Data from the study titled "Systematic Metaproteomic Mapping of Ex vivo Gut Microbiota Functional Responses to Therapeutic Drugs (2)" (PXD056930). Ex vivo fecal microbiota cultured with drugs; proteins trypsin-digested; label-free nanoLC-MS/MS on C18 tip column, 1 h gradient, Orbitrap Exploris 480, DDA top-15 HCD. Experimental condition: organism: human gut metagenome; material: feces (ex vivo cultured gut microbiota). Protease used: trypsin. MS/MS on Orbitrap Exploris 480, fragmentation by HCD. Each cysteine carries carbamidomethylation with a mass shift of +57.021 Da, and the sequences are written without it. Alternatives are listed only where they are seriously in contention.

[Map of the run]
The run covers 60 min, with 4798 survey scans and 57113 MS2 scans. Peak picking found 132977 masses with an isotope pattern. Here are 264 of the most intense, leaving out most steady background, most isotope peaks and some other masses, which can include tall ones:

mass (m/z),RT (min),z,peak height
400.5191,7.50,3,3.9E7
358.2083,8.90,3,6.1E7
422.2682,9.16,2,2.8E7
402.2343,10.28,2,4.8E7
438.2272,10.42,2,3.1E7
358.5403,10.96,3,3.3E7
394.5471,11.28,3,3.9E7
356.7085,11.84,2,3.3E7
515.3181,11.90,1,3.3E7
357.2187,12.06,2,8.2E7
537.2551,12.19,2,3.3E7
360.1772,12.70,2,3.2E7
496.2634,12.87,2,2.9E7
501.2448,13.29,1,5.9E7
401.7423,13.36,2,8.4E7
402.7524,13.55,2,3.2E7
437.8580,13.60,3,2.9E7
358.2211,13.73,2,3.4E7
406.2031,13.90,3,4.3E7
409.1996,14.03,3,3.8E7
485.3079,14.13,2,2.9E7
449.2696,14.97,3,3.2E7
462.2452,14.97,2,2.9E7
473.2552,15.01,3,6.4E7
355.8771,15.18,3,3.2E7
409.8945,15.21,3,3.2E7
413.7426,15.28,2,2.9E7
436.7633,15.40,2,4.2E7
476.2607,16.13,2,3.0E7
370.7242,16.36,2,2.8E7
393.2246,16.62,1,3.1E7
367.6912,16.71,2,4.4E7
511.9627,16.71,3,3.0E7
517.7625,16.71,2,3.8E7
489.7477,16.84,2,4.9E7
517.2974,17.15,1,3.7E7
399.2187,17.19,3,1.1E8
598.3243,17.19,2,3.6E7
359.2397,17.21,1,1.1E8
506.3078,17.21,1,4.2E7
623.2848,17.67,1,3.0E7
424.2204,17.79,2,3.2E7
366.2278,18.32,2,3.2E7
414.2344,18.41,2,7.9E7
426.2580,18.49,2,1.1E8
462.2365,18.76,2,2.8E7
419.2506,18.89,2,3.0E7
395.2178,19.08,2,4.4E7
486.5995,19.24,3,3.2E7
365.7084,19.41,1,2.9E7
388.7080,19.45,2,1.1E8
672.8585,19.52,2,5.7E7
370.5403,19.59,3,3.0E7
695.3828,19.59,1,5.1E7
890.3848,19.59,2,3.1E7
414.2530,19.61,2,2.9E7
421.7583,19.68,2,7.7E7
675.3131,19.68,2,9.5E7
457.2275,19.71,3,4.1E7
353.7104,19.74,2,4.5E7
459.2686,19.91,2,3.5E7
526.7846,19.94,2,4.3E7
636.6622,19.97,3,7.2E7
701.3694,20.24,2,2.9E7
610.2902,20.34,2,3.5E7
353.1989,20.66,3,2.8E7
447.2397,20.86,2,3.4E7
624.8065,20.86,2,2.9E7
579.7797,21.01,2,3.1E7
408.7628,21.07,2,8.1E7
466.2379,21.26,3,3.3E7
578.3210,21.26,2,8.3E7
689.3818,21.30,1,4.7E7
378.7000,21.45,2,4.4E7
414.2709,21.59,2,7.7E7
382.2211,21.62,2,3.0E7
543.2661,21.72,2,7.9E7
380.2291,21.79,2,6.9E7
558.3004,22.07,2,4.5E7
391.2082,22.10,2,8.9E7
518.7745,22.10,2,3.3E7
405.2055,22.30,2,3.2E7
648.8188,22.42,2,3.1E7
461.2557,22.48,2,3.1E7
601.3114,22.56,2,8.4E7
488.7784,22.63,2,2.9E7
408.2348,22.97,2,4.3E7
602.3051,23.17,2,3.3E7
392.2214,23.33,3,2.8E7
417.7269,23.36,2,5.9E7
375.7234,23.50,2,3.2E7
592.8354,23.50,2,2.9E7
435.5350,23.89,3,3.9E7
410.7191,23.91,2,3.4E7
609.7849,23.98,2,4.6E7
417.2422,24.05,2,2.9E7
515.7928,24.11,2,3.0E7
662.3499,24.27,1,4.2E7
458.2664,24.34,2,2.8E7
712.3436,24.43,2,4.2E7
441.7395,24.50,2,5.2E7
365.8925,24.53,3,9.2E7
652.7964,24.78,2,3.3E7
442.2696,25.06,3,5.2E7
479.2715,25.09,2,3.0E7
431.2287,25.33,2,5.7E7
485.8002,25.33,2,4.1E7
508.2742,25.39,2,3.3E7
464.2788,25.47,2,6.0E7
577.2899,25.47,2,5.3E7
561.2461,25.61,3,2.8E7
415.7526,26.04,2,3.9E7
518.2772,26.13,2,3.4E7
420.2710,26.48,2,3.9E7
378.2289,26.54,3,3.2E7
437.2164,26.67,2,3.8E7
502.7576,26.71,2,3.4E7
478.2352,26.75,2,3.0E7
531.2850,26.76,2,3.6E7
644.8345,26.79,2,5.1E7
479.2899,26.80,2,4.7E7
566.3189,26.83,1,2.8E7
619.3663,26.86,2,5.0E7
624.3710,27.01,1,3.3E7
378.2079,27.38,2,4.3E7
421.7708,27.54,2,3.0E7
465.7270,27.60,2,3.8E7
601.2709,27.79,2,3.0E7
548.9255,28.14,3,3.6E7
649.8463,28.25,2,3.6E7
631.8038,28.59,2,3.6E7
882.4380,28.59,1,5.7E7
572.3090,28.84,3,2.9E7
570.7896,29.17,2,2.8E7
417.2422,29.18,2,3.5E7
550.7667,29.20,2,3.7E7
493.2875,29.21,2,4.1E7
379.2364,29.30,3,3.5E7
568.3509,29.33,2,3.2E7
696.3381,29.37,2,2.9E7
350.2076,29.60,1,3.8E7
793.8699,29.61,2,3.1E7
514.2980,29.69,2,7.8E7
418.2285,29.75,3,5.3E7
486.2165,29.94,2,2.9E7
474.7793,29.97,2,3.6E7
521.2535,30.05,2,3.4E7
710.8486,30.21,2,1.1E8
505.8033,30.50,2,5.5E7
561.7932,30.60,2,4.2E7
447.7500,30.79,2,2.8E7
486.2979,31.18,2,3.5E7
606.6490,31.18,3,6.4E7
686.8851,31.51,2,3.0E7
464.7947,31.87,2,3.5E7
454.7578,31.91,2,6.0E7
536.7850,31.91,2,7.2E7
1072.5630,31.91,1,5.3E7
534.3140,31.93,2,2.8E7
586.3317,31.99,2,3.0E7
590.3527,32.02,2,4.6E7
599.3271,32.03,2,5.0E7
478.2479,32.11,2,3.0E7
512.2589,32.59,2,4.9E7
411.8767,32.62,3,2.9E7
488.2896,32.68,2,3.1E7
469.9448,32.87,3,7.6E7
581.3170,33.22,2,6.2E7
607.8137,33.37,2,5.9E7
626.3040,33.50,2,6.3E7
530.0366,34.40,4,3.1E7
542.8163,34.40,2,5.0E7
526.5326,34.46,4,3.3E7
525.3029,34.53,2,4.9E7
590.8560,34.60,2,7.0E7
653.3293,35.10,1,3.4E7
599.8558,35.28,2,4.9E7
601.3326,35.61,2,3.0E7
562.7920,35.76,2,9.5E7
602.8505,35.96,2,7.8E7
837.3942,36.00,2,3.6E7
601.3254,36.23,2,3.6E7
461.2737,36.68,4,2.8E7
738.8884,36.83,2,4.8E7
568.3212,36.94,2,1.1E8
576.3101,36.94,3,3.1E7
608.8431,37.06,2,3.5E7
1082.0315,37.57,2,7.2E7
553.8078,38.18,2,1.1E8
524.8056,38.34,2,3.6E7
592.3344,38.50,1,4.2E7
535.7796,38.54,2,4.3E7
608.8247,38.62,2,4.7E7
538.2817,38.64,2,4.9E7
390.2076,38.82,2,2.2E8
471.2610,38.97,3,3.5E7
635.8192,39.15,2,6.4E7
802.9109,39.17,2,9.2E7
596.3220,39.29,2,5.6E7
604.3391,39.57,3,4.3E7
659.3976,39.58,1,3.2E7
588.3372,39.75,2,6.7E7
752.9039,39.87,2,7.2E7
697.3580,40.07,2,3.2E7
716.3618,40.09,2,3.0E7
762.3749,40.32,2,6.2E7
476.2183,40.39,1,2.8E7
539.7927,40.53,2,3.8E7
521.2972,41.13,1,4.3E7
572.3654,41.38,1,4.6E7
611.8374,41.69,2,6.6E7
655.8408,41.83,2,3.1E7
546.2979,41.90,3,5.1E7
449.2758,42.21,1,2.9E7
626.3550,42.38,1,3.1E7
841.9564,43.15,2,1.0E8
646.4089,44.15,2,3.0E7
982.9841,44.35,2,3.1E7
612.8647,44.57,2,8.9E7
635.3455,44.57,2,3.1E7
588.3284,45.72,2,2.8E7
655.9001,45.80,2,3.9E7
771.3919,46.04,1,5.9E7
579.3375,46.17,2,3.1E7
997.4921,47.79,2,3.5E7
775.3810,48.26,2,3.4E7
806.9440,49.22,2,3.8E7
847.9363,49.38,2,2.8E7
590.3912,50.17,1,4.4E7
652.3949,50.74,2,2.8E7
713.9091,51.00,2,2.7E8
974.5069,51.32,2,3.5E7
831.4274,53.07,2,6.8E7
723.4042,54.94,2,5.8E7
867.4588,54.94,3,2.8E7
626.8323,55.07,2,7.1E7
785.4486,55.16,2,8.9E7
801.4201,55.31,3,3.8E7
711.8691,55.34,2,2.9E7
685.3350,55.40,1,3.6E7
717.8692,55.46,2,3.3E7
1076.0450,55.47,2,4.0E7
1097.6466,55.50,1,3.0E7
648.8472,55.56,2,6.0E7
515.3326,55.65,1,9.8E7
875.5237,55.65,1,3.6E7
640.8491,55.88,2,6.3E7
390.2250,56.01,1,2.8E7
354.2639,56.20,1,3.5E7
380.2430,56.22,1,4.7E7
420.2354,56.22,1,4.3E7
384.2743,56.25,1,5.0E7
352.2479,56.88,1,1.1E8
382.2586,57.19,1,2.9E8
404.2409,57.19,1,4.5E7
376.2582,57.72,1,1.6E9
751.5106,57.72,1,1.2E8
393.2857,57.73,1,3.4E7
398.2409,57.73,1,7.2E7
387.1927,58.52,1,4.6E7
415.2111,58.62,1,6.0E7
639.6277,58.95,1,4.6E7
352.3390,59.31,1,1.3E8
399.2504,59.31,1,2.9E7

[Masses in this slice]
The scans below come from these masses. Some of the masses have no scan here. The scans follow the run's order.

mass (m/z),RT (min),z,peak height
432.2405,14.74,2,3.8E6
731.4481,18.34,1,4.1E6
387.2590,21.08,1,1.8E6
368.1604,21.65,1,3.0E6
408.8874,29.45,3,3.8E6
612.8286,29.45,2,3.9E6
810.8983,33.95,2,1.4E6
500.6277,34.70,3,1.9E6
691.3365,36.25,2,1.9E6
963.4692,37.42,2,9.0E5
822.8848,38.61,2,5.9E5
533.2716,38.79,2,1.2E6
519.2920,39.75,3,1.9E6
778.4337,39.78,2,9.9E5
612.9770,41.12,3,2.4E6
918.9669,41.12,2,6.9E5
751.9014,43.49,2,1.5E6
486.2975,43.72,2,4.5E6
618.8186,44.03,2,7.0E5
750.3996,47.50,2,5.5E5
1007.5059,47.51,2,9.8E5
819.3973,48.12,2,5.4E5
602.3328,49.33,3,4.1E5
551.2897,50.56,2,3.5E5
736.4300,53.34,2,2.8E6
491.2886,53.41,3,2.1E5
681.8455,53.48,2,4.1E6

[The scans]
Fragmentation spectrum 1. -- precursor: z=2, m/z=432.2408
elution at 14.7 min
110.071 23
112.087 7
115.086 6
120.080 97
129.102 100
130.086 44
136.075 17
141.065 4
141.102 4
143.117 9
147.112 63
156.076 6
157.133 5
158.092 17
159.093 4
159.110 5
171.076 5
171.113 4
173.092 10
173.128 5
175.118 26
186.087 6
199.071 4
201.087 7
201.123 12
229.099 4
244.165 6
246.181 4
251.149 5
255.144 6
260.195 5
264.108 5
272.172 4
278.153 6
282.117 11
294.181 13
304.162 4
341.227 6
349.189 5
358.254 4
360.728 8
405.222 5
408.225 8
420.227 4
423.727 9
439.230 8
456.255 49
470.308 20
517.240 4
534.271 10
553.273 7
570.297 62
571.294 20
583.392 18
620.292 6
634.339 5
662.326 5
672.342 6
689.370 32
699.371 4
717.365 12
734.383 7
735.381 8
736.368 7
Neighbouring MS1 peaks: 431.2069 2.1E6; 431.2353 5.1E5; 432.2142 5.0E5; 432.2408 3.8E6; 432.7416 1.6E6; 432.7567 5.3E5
Peaks accounted for: 147.112 y1, 294.181 y2, 408.225 y3, 341.227 b3, 456.255 b4, 570.297 b5, 717.365 b6, 129.102 y1-H2O, 130.086 y1-NH3, 439.230 b4-NH3, 553.273 b5-NH3, 689.370 a6, 423.727 precursor-NH3++, 112.087 Imm-R-NH3, 120.080 Imm-F
Rank 1: RALDNFK - 0.95

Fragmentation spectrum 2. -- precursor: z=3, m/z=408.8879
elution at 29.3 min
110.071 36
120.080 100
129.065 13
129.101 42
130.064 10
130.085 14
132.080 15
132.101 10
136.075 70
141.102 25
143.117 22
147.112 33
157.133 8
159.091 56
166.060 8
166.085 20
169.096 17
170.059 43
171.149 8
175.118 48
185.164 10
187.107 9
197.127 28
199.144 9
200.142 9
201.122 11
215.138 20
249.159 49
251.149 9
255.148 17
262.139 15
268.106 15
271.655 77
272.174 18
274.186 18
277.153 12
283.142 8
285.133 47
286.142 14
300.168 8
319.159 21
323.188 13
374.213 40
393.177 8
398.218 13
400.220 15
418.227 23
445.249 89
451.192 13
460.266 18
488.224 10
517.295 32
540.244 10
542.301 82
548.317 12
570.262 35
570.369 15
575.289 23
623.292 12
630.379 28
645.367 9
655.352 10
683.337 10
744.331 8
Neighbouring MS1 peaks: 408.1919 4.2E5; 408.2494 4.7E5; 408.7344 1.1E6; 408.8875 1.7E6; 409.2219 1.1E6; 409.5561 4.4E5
Peaks accounted for: 175.118 y1, 374.213 y3, 445.249 y4, 542.301 y5, 271.655 y5++, 285.133 b2, 398.218 b3, 570.262 b5, 110.071 Imm-H, 120.080 Imm-F
Rank 1: FHLDGIPAAQR - 0.98

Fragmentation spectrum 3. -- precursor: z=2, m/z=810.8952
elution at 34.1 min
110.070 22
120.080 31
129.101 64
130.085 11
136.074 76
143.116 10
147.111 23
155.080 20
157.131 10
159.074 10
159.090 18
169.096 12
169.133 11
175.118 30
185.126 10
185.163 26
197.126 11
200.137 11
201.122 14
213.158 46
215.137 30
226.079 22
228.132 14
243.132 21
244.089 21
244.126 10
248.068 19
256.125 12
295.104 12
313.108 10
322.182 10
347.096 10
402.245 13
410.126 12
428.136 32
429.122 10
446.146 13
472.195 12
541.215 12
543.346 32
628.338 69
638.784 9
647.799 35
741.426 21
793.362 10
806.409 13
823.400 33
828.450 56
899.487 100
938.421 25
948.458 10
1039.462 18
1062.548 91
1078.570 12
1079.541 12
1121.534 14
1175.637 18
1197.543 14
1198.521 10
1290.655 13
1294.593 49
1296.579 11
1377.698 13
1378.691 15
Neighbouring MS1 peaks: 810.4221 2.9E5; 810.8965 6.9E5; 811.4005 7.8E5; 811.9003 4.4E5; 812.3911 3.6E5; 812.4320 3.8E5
Peaks accounted for: 175.118 y1, 402.245 y4, 628.338 y6, 741.426 y7, 828.450 y8, 899.487 y9, 1062.548 y10, 1175.637 y11, 1290.655 y12, 1377.698 y13, 244.089 b2, 446.146 b4, 226.079 b2-H2O, 313.108 b3-H2O, 428.136 b4-H2O, 429.122 b4-NH3, 541.215 b5-H2O, 159.074 internal-AS, 201.122 internal-SL, 228.132 internal-GVA, 136.074 Imm-Y, 1378.691 y13 iso1
Rank 1: ENSDLYASLPEGVAR - 0.99

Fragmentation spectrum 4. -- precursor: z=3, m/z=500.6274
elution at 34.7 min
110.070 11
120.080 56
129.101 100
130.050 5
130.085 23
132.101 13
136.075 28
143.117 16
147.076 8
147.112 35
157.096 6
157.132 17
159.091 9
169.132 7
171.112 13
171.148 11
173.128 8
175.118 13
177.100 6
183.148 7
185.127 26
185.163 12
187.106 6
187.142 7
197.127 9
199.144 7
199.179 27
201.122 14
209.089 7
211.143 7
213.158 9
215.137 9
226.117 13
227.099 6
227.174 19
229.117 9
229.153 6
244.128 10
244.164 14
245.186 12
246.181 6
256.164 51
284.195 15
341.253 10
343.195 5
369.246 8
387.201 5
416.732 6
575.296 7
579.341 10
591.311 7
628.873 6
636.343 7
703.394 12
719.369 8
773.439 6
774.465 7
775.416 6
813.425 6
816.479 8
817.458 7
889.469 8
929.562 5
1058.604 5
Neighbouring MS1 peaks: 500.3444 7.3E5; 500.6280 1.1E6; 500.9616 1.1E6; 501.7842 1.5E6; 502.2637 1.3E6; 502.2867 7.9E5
Peaks accounted for: no assignments
Rank 1: unassigned

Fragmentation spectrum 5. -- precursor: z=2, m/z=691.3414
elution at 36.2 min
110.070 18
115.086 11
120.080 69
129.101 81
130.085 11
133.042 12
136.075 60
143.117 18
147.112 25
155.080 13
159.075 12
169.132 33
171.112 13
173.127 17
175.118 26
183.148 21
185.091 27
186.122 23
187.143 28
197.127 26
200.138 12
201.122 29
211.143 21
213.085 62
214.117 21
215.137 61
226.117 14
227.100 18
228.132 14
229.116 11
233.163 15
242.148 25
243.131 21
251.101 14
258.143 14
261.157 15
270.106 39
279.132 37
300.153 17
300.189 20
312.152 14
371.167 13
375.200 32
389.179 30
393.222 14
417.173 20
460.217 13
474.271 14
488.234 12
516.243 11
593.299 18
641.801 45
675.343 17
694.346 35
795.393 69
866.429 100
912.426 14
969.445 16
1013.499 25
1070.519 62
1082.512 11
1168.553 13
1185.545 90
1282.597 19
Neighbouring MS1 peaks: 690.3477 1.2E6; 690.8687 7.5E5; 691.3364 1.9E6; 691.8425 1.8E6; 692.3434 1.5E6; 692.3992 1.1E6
Peaks accounted for: 175.118 y1, 393.222 y3, 593.299 y5, 694.346 y6, 795.393 y7, 866.429 y8, 1013.499 y9, 1070.519 y10, 1185.545 y11, 1282.597 y12, 641.801 y12++, 197.127 b2, 312.152 b3, 516.243 b5, 169.132 a2, 270.106 internal-PDG, 417.173 internal-PDGF, 120.080 Imm-F
Rank 1: VPDGFATTAEAFR - 0.99

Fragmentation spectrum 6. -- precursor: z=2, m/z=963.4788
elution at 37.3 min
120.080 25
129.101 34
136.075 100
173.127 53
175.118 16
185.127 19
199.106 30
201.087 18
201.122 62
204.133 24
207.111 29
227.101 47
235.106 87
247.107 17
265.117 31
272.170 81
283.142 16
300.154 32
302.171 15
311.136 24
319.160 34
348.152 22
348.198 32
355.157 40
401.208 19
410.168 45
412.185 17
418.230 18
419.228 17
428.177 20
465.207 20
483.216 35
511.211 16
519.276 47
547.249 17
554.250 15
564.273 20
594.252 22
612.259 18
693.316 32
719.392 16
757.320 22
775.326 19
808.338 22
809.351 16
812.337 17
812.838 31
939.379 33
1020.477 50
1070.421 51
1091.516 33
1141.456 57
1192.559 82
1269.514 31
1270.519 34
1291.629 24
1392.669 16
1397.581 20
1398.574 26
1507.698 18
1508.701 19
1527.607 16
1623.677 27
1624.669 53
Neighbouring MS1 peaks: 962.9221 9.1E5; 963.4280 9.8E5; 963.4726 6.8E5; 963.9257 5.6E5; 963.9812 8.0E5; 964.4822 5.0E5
Peaks accounted for: 204.133 y2, 319.160 y3, 418.230 y4, 519.276 y5, 719.392 y7, 1020.477 y10, 1091.516 y11, 1192.559 y12, 1291.629 y13, 1392.669 y14, 1507.698 y15, 235.106 b2, 419.228 b4, 1508.701 b15, 129.101 y1-H2O, 207.111 a2, 300.154 internal-LAD, 302.171 internal-TVT, 136.075 Imm-Y
Rank 1: YALADTVTAGEDSITVDGK - 0.90

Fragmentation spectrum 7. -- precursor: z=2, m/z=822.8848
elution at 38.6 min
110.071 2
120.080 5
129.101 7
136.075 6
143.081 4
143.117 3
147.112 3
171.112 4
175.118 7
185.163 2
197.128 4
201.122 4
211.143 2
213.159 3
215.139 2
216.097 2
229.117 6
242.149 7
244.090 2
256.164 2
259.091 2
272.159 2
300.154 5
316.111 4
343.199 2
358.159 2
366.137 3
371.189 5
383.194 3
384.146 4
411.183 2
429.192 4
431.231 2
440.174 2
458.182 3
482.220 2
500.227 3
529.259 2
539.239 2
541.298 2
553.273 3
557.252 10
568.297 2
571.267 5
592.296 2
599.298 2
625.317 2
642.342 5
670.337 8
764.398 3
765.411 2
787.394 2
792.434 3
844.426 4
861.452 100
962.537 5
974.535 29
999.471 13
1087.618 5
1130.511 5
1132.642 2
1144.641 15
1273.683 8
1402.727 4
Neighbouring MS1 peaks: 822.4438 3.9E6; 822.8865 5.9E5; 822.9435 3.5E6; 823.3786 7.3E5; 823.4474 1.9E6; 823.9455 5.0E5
Peaks accounted for: 147.112 y1, 787.394 y7, 999.471 y9, 1130.511 y10, 244.090 b2, 129.101 y1-H2O, 557.252 y10-NH3++, 384.146 b4-H2O, 216.097 a2, 120.080 Imm-F, 136.075 Imm-Y
Rank 1: ENTGLMPDAYFSATK - 0.70

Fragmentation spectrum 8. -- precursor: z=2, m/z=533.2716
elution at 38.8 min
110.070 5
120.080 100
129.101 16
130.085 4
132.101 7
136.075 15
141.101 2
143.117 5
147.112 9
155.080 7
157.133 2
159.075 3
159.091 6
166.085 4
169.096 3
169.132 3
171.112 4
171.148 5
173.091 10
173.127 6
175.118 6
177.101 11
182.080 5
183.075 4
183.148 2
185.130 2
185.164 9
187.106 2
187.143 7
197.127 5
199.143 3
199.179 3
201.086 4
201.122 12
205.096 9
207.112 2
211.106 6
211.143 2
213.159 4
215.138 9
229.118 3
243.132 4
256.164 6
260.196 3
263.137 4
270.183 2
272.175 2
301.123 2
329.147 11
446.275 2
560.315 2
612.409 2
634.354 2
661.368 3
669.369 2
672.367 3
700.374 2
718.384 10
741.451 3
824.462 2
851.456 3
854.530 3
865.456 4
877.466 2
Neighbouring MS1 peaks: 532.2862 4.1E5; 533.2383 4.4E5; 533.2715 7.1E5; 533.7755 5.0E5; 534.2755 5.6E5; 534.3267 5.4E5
Peaks accounted for: 147.112 y1, 260.196 y2, 446.275 y3, 560.315 y4, 661.368 y5, 718.384 y6, 865.456 y7, 201.086 b2, 129.101 y1-H2O, 130.085 y1-NH3, 700.374 y6-H2O, 183.075 b2-H2O, 173.091 a2, 159.075 internal-GT, 177.101 internal-FG-CO, 205.096 internal-FG, 120.080 Imm-F, 159.091 Imm-W
Rank 1: EAFGTNWLK - 0.99

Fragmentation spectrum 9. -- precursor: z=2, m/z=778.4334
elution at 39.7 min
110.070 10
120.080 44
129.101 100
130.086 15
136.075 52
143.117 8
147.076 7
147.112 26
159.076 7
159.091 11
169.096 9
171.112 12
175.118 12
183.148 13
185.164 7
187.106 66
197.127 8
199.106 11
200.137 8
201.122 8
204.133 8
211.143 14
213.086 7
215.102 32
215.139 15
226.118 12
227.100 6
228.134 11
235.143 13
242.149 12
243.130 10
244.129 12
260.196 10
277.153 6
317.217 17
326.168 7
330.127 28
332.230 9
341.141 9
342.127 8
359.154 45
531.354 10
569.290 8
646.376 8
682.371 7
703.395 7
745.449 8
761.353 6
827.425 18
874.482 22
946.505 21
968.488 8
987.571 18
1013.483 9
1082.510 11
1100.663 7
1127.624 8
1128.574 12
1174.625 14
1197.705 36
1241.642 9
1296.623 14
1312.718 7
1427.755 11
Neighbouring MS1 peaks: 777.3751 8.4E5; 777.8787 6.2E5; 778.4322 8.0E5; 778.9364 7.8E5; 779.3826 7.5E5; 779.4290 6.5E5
Peaks accounted for: 147.112 y1, 260.196 y2, 317.217 y3, 531.354 y5, 646.376 y6, 745.449 y7, 874.482 y8, 987.571 y9, 1100.663 y10, 1197.705 y11, 1312.718 y12, 1427.755 y13, 244.129 b2, 359.154 b3, 569.290 b5, 682.371 b6, 129.101 y1-H2O, 130.086 y1-NH3, 226.118 b2-H2O, 227.100 b2-NH3, 341.141 b3-H2O, 342.127 b3-NH3, 326.168 internal-DPL
Rank 1: KDDPLIEVDTIGLK - 0.99

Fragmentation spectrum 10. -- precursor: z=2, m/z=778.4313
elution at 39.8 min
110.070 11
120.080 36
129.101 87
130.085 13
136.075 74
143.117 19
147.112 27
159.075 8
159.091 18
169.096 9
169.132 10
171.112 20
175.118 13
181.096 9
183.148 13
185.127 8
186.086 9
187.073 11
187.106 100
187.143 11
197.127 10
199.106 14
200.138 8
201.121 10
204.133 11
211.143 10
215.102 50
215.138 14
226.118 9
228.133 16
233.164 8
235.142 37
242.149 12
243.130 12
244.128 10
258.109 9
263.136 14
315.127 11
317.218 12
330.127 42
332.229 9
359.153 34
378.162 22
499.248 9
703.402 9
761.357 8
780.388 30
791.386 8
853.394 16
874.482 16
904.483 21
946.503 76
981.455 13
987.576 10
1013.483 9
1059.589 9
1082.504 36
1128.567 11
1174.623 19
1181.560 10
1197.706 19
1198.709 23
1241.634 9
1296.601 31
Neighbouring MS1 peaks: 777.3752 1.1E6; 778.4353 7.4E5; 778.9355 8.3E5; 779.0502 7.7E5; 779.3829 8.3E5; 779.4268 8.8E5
Same precursor as scan 9 and at about the same time. Recurring here: that scan's b2, b3, y1, y3, y8, y9 and y11.
Peaks accounted for: 147.112 y1, 317.218 y3, 874.482 y8, 987.576 y9, 1197.706 y11, 244.128 b2, 359.153 b3, 129.101 y1-H2O, 130.085 y1-NH3, 226.118 b2-H2O, 1198.709 y11 iso1
Rank 1: KDDPLIEVDTIGLK - 0.85

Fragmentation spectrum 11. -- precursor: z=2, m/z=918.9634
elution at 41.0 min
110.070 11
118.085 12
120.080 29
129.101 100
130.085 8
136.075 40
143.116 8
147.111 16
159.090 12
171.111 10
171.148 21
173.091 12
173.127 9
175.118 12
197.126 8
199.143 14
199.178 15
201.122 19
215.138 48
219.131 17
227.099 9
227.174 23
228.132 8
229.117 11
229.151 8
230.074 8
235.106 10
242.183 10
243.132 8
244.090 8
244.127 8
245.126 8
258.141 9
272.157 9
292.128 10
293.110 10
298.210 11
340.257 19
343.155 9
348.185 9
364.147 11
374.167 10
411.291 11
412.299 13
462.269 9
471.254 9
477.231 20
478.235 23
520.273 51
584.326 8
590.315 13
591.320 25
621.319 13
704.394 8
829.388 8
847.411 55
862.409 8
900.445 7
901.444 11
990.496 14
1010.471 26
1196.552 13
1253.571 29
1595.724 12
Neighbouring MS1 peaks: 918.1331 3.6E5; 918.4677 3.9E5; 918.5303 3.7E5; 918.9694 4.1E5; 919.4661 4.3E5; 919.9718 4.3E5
Peaks accounted for: 147.111 y1, 520.273 y4, 621.319 y5, 847.411 y7, 1010.471 y8, 1196.552 y9, 1253.571 y10, 1595.724 y13, 862.409 y14++, 242.183 b2, 471.254 b4, 990.496 b8, 129.101 y1-H2O, 130.085 y1-NH3, 258.141 y2-H2O, 343.155 internal-NDL, 374.167 internal-PFE, 120.080 Imm-F, 136.075 Imm-Y, 159.090 Imm-W
Rank 1: IKNDLGWYPETPFEK - 0.99

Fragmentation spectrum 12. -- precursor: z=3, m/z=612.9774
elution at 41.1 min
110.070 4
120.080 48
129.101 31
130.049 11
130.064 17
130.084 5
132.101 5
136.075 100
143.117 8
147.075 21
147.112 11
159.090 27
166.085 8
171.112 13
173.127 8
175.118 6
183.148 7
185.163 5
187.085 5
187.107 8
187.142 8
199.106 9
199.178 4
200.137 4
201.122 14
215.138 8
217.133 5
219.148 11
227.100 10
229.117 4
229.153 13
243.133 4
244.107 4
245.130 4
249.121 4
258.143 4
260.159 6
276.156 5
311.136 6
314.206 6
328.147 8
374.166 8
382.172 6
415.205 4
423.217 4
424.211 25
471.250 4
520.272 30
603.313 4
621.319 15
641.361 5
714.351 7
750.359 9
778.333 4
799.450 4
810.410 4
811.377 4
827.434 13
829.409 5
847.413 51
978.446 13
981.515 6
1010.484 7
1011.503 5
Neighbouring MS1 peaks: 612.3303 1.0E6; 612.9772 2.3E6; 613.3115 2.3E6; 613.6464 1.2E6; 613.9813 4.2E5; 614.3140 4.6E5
The same neutral mass as scan 11, at another charge and at about the same time. Recurring here: that scan's b4, y1, y4, y5, y7 and y8.
Peaks accounted for: 147.112 y1, 276.156 y2, 423.217 y3, 520.272 y4, 621.319 y5, 750.359 y6, 847.413 y7, 424.211 y7++, 1010.484 y8, 471.250 b4, 641.361 b6, 827.434 b7, 129.101 y1-H2O, 130.084 y1-NH3, 258.143 y2-H2O, 603.313 y5-H2O, 829.409 y7-H2O, 415.205 y7-H2O++, 810.410 b7-NH3, 143.117 internal-LG-CO, 171.112 internal-LG, 199.106 internal-TP, 201.122 internal-DL-CO, 227.100 internal-PE, 229.117 internal-DL, 244.107 internal-GW, 328.147 internal-PET, 374.166 internal-PFE, 120.080 Imm-F, 136.075 Imm-Y, 159.090 Imm-W
Rank 1: IKNDLGWYPETPFEK - 0.99

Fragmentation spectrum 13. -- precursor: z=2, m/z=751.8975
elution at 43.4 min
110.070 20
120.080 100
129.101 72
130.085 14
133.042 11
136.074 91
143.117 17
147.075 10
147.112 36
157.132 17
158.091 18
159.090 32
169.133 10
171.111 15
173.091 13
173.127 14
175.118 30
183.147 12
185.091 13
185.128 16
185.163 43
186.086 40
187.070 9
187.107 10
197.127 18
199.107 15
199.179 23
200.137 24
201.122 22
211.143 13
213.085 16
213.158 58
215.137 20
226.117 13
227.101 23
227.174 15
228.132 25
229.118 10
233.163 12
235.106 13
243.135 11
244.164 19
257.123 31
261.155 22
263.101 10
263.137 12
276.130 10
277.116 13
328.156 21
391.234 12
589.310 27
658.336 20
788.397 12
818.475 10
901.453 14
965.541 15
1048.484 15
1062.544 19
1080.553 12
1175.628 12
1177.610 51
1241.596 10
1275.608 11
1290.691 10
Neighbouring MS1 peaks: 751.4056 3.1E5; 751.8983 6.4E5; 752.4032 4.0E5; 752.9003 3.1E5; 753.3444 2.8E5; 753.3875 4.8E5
Peaks accounted for: no assignments
Rank 1: unidentified

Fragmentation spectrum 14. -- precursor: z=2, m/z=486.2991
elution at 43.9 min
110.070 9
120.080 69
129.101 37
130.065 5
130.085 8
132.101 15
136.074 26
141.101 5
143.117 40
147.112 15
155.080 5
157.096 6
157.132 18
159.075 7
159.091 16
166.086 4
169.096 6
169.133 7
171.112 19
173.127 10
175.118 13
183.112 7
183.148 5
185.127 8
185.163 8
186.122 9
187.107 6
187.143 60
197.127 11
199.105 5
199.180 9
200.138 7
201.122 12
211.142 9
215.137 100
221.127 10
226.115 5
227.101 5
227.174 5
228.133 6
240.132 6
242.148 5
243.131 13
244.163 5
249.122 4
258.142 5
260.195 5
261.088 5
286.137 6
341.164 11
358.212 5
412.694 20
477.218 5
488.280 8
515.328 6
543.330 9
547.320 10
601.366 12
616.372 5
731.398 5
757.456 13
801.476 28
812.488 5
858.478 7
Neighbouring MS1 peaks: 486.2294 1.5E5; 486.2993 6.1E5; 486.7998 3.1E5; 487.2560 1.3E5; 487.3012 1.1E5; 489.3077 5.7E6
Peaks accounted for: no assignments
Rank 1: unassigned

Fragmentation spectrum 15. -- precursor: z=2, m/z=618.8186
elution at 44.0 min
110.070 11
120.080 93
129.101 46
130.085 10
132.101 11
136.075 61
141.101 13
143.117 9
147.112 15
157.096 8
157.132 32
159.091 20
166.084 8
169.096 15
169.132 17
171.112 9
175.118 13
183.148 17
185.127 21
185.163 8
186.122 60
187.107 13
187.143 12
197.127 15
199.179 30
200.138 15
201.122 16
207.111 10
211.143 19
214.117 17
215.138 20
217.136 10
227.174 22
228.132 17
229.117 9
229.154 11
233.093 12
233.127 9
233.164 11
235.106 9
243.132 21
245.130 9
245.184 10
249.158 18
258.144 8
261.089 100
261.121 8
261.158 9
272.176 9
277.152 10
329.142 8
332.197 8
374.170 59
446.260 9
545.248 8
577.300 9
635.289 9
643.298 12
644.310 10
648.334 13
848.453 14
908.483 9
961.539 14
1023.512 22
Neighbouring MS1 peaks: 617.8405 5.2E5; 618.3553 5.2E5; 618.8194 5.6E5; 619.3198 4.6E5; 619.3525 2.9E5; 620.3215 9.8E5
Peaks accounted for: 147.112 y1, 446.260 y4, 577.300 y5, 648.334 y6, 908.483 y8, 1023.512 y9, 214.117 b2, 329.142 b3, 129.101 y1-H2O, 130.085 y1-NH3, 258.144 y2-H2O, 643.298 b6-NH3, 186.122 a2, 332.197 internal-FLA, 120.080 Imm-F
Rank 1: NVDFLAMGIEK - 0.90

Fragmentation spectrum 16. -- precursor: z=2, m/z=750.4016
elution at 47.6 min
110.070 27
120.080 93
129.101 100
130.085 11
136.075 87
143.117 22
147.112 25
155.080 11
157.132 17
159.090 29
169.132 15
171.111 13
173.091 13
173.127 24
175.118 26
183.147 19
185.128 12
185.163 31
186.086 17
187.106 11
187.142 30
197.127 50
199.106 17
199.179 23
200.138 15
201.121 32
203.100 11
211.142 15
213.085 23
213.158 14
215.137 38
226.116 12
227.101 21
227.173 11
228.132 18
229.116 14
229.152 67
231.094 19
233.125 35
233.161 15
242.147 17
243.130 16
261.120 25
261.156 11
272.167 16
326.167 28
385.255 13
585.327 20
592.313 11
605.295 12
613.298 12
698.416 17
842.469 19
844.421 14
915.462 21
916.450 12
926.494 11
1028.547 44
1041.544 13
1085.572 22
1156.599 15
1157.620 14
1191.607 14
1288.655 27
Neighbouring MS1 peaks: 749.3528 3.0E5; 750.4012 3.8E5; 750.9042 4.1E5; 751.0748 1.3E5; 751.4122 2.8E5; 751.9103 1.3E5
Peaks accounted for: 229.152 y2, 844.421 y7, 915.462 y8, 1028.547 y9, 1085.572 y10, 1156.599 y11, 215.137 b2, 585.327 b6, 211.142 y2-H2O, 197.127 b2-H2O, 326.167 b3-H2O, 187.142 a2, 242.147 internal-AGL, 110.070 Imm-H, 120.080 Imm-F, 136.075 Imm-Y
Rank 1: ITEAGLAYAHPFPL - 0.99

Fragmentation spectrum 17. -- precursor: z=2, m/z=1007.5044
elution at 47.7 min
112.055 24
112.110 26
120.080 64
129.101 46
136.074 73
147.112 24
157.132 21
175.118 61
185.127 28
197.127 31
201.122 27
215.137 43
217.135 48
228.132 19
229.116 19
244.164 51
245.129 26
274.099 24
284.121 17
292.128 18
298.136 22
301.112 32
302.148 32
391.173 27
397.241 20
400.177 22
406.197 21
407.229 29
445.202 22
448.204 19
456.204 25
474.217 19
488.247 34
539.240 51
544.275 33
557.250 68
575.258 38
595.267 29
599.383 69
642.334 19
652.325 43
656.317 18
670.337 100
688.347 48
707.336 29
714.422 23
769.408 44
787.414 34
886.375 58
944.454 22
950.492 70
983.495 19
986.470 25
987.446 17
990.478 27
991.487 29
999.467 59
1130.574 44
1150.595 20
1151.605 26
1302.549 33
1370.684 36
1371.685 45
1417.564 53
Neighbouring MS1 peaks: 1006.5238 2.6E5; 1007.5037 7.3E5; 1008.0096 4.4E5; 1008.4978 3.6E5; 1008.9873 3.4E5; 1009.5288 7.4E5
Peaks accounted for: no assignments
Rank 1: not identified

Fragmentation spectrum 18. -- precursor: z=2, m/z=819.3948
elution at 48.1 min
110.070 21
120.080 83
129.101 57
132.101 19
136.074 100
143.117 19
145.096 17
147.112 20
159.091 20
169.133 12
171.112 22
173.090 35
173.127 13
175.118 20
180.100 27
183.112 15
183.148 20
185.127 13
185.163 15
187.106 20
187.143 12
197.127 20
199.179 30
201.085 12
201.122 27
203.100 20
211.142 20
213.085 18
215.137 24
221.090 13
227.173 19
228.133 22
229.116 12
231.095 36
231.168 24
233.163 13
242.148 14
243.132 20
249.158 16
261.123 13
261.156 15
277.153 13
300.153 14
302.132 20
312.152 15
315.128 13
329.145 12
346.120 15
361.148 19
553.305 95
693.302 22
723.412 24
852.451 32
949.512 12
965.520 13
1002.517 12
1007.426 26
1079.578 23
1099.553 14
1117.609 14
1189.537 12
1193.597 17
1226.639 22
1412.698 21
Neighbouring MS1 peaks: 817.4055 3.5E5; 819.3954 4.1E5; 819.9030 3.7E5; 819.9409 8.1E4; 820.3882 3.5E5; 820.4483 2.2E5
Peaks accounted for: 132.101 y1, 231.168 y2, 173.090 b2, 302.132 b3, 693.302 b6, 1007.426 b9, 1189.537 b11-H2O, 145.096 a2, 136.074 Imm-Y
Rank 1: TAEDYLGQEVTEAVI - 0.70

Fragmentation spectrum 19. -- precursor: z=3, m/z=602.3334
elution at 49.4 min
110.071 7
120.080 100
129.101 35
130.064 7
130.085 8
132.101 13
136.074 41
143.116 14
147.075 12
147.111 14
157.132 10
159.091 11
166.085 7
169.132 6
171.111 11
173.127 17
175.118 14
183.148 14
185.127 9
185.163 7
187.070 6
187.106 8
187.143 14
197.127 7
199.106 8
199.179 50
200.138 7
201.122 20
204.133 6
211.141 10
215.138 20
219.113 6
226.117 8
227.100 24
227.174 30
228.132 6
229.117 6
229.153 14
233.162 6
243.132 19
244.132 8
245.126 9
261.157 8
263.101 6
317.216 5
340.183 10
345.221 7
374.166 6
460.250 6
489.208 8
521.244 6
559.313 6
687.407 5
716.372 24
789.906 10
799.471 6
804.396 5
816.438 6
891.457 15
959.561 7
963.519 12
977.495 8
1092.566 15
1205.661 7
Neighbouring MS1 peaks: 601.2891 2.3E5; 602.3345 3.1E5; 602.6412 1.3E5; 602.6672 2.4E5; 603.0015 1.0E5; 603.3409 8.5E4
Peaks accounted for: 175.118 y1, 345.221 y3, 460.250 y4, 559.313 y5, 687.407 y6, 816.438 y7, 963.519 y8, 1092.566 y9, 1205.661 y10, 716.372 y12++, 789.906 y13++, 227.174 b2, 199.179 a2, 340.183 internal-PEI, 374.166 internal-FPE, 120.080 Imm-F
Rank 1: IIFPEIEFEKVDAVR - 0.99

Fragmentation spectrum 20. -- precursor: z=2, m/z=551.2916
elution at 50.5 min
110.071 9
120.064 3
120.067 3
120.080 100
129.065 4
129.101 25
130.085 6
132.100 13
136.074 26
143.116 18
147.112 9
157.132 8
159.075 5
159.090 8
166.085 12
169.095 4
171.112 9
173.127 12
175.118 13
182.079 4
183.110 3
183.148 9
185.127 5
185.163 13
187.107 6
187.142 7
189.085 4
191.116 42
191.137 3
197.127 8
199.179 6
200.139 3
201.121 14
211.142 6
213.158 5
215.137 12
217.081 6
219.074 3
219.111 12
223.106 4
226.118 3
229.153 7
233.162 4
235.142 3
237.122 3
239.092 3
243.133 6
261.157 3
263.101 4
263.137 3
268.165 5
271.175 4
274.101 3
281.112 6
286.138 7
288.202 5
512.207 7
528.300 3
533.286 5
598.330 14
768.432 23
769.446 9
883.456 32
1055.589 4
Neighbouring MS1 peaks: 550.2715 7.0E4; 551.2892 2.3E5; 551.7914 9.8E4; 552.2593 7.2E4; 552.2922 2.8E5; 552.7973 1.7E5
Peaks accounted for: 175.118 y1, 288.202 y2, 598.330 y4, 768.432 y6, 883.456 y7, 219.111 b2, 271.175 y2-NH3, 191.116 a2, 143.116 internal-GL-CO, 171.112 internal-GL, 233.162 internal-FL-CO, 261.157 internal-FL, 263.101 internal-FD, 286.138 internal-DGL, 120.080 Imm-F, 136.074 Imm-Y
Rank 1: AFDGLYFLR - 0.98

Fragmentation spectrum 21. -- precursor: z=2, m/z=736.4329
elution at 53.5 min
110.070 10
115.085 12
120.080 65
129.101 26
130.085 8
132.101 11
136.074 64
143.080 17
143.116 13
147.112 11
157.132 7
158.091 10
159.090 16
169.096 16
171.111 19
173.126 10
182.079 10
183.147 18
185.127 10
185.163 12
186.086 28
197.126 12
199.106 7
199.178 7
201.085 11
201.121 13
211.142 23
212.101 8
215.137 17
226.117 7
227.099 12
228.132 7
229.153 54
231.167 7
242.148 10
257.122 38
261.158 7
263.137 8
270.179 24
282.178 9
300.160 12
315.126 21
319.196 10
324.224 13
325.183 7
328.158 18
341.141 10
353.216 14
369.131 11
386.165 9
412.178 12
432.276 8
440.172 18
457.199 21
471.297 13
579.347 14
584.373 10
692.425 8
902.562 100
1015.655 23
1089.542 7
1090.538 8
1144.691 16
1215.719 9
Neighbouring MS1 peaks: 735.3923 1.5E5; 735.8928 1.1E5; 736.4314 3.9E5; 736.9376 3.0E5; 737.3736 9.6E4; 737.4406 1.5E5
Peaks accounted for: 147.112 y1, 319.196 y3, 432.276 y4, 579.347 y5, 692.425 y6, 902.562 y8, 1015.655 y9, 1144.691 y10, 1215.719 y11, 143.080 b2, 257.122 b3, 328.158 b4, 457.199 b5, 129.101 y1-H2O, 130.085 y1-NH3, 201.121 y2-NH3, 440.172 b5-NH3, 115.085 a2, 315.126 internal-NAE, 324.224 internal-IPI, 386.165 internal-ANAE, 584.373 internal-PIIFL, 120.080 Imm-F
Rank 1: AANAEIPIIFLTAK - 0.99

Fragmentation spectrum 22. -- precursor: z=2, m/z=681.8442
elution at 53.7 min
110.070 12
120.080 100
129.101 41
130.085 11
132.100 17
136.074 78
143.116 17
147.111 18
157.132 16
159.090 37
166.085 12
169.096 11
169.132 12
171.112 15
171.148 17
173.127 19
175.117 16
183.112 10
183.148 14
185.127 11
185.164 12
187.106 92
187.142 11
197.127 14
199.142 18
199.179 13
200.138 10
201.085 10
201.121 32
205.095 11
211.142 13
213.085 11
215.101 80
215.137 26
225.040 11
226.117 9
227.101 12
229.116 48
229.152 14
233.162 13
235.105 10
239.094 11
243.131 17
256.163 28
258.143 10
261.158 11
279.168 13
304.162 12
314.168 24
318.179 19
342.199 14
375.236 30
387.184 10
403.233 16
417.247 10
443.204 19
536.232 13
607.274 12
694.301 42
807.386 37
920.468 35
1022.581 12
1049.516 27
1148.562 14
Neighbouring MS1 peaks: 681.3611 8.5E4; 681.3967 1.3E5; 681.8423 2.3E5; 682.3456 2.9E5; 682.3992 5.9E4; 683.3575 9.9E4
Peaks accounted for: 147.111 y1, 536.232 y4, 607.274 y5, 694.301 y6, 807.386 y7, 920.468 y8, 1049.516 y9, 215.101 b2, 314.168 b3, 443.204 b4, 129.101 y1-H2O, 130.085 y1-NH3, 258.143 y2-H2O, 387.184 y3-H2O, 187.106 a2, 342.199 internal-VEL
Rank 1: DVVELISAMEEK - 0.99

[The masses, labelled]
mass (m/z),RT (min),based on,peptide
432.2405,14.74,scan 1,RALDNFK
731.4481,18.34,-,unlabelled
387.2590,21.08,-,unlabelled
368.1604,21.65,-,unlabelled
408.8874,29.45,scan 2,FHLDGIPAAQR
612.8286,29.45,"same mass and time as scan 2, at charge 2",FHLDGIPAAQR
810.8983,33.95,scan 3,ENSDLYASLPEGVAR
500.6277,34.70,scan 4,unlabelled
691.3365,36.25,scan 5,VPDGFATTAEAFR
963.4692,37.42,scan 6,YALADTVTAGEDSITVDGK
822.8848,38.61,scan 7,ENTGLMPDAYFSATK (uncertain)
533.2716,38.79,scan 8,EAFGTNWLK
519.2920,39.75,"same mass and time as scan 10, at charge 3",KDDPLIEVDTIGLK
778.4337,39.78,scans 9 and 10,KDDPLIEVDTIGLK
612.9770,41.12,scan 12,IKNDLGWYPETPFEK
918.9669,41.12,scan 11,IKNDLGWYPETPFEK
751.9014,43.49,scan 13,unlabelled
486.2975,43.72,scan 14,unlabelled
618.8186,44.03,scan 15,NVDFLAMGIEK
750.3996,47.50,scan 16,ITEAGLAYAHPFPL
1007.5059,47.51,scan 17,unlabelled
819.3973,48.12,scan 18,TAEDYLGQEVTEAVI (uncertain)
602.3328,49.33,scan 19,IIFPEIEFEKVDAVR
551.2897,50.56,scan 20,AFDGLYFLR
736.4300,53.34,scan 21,AANAEIPIIFLTAK
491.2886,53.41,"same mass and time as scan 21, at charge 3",AANAEIPIIFLTAK
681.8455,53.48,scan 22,DVVELISAMEEK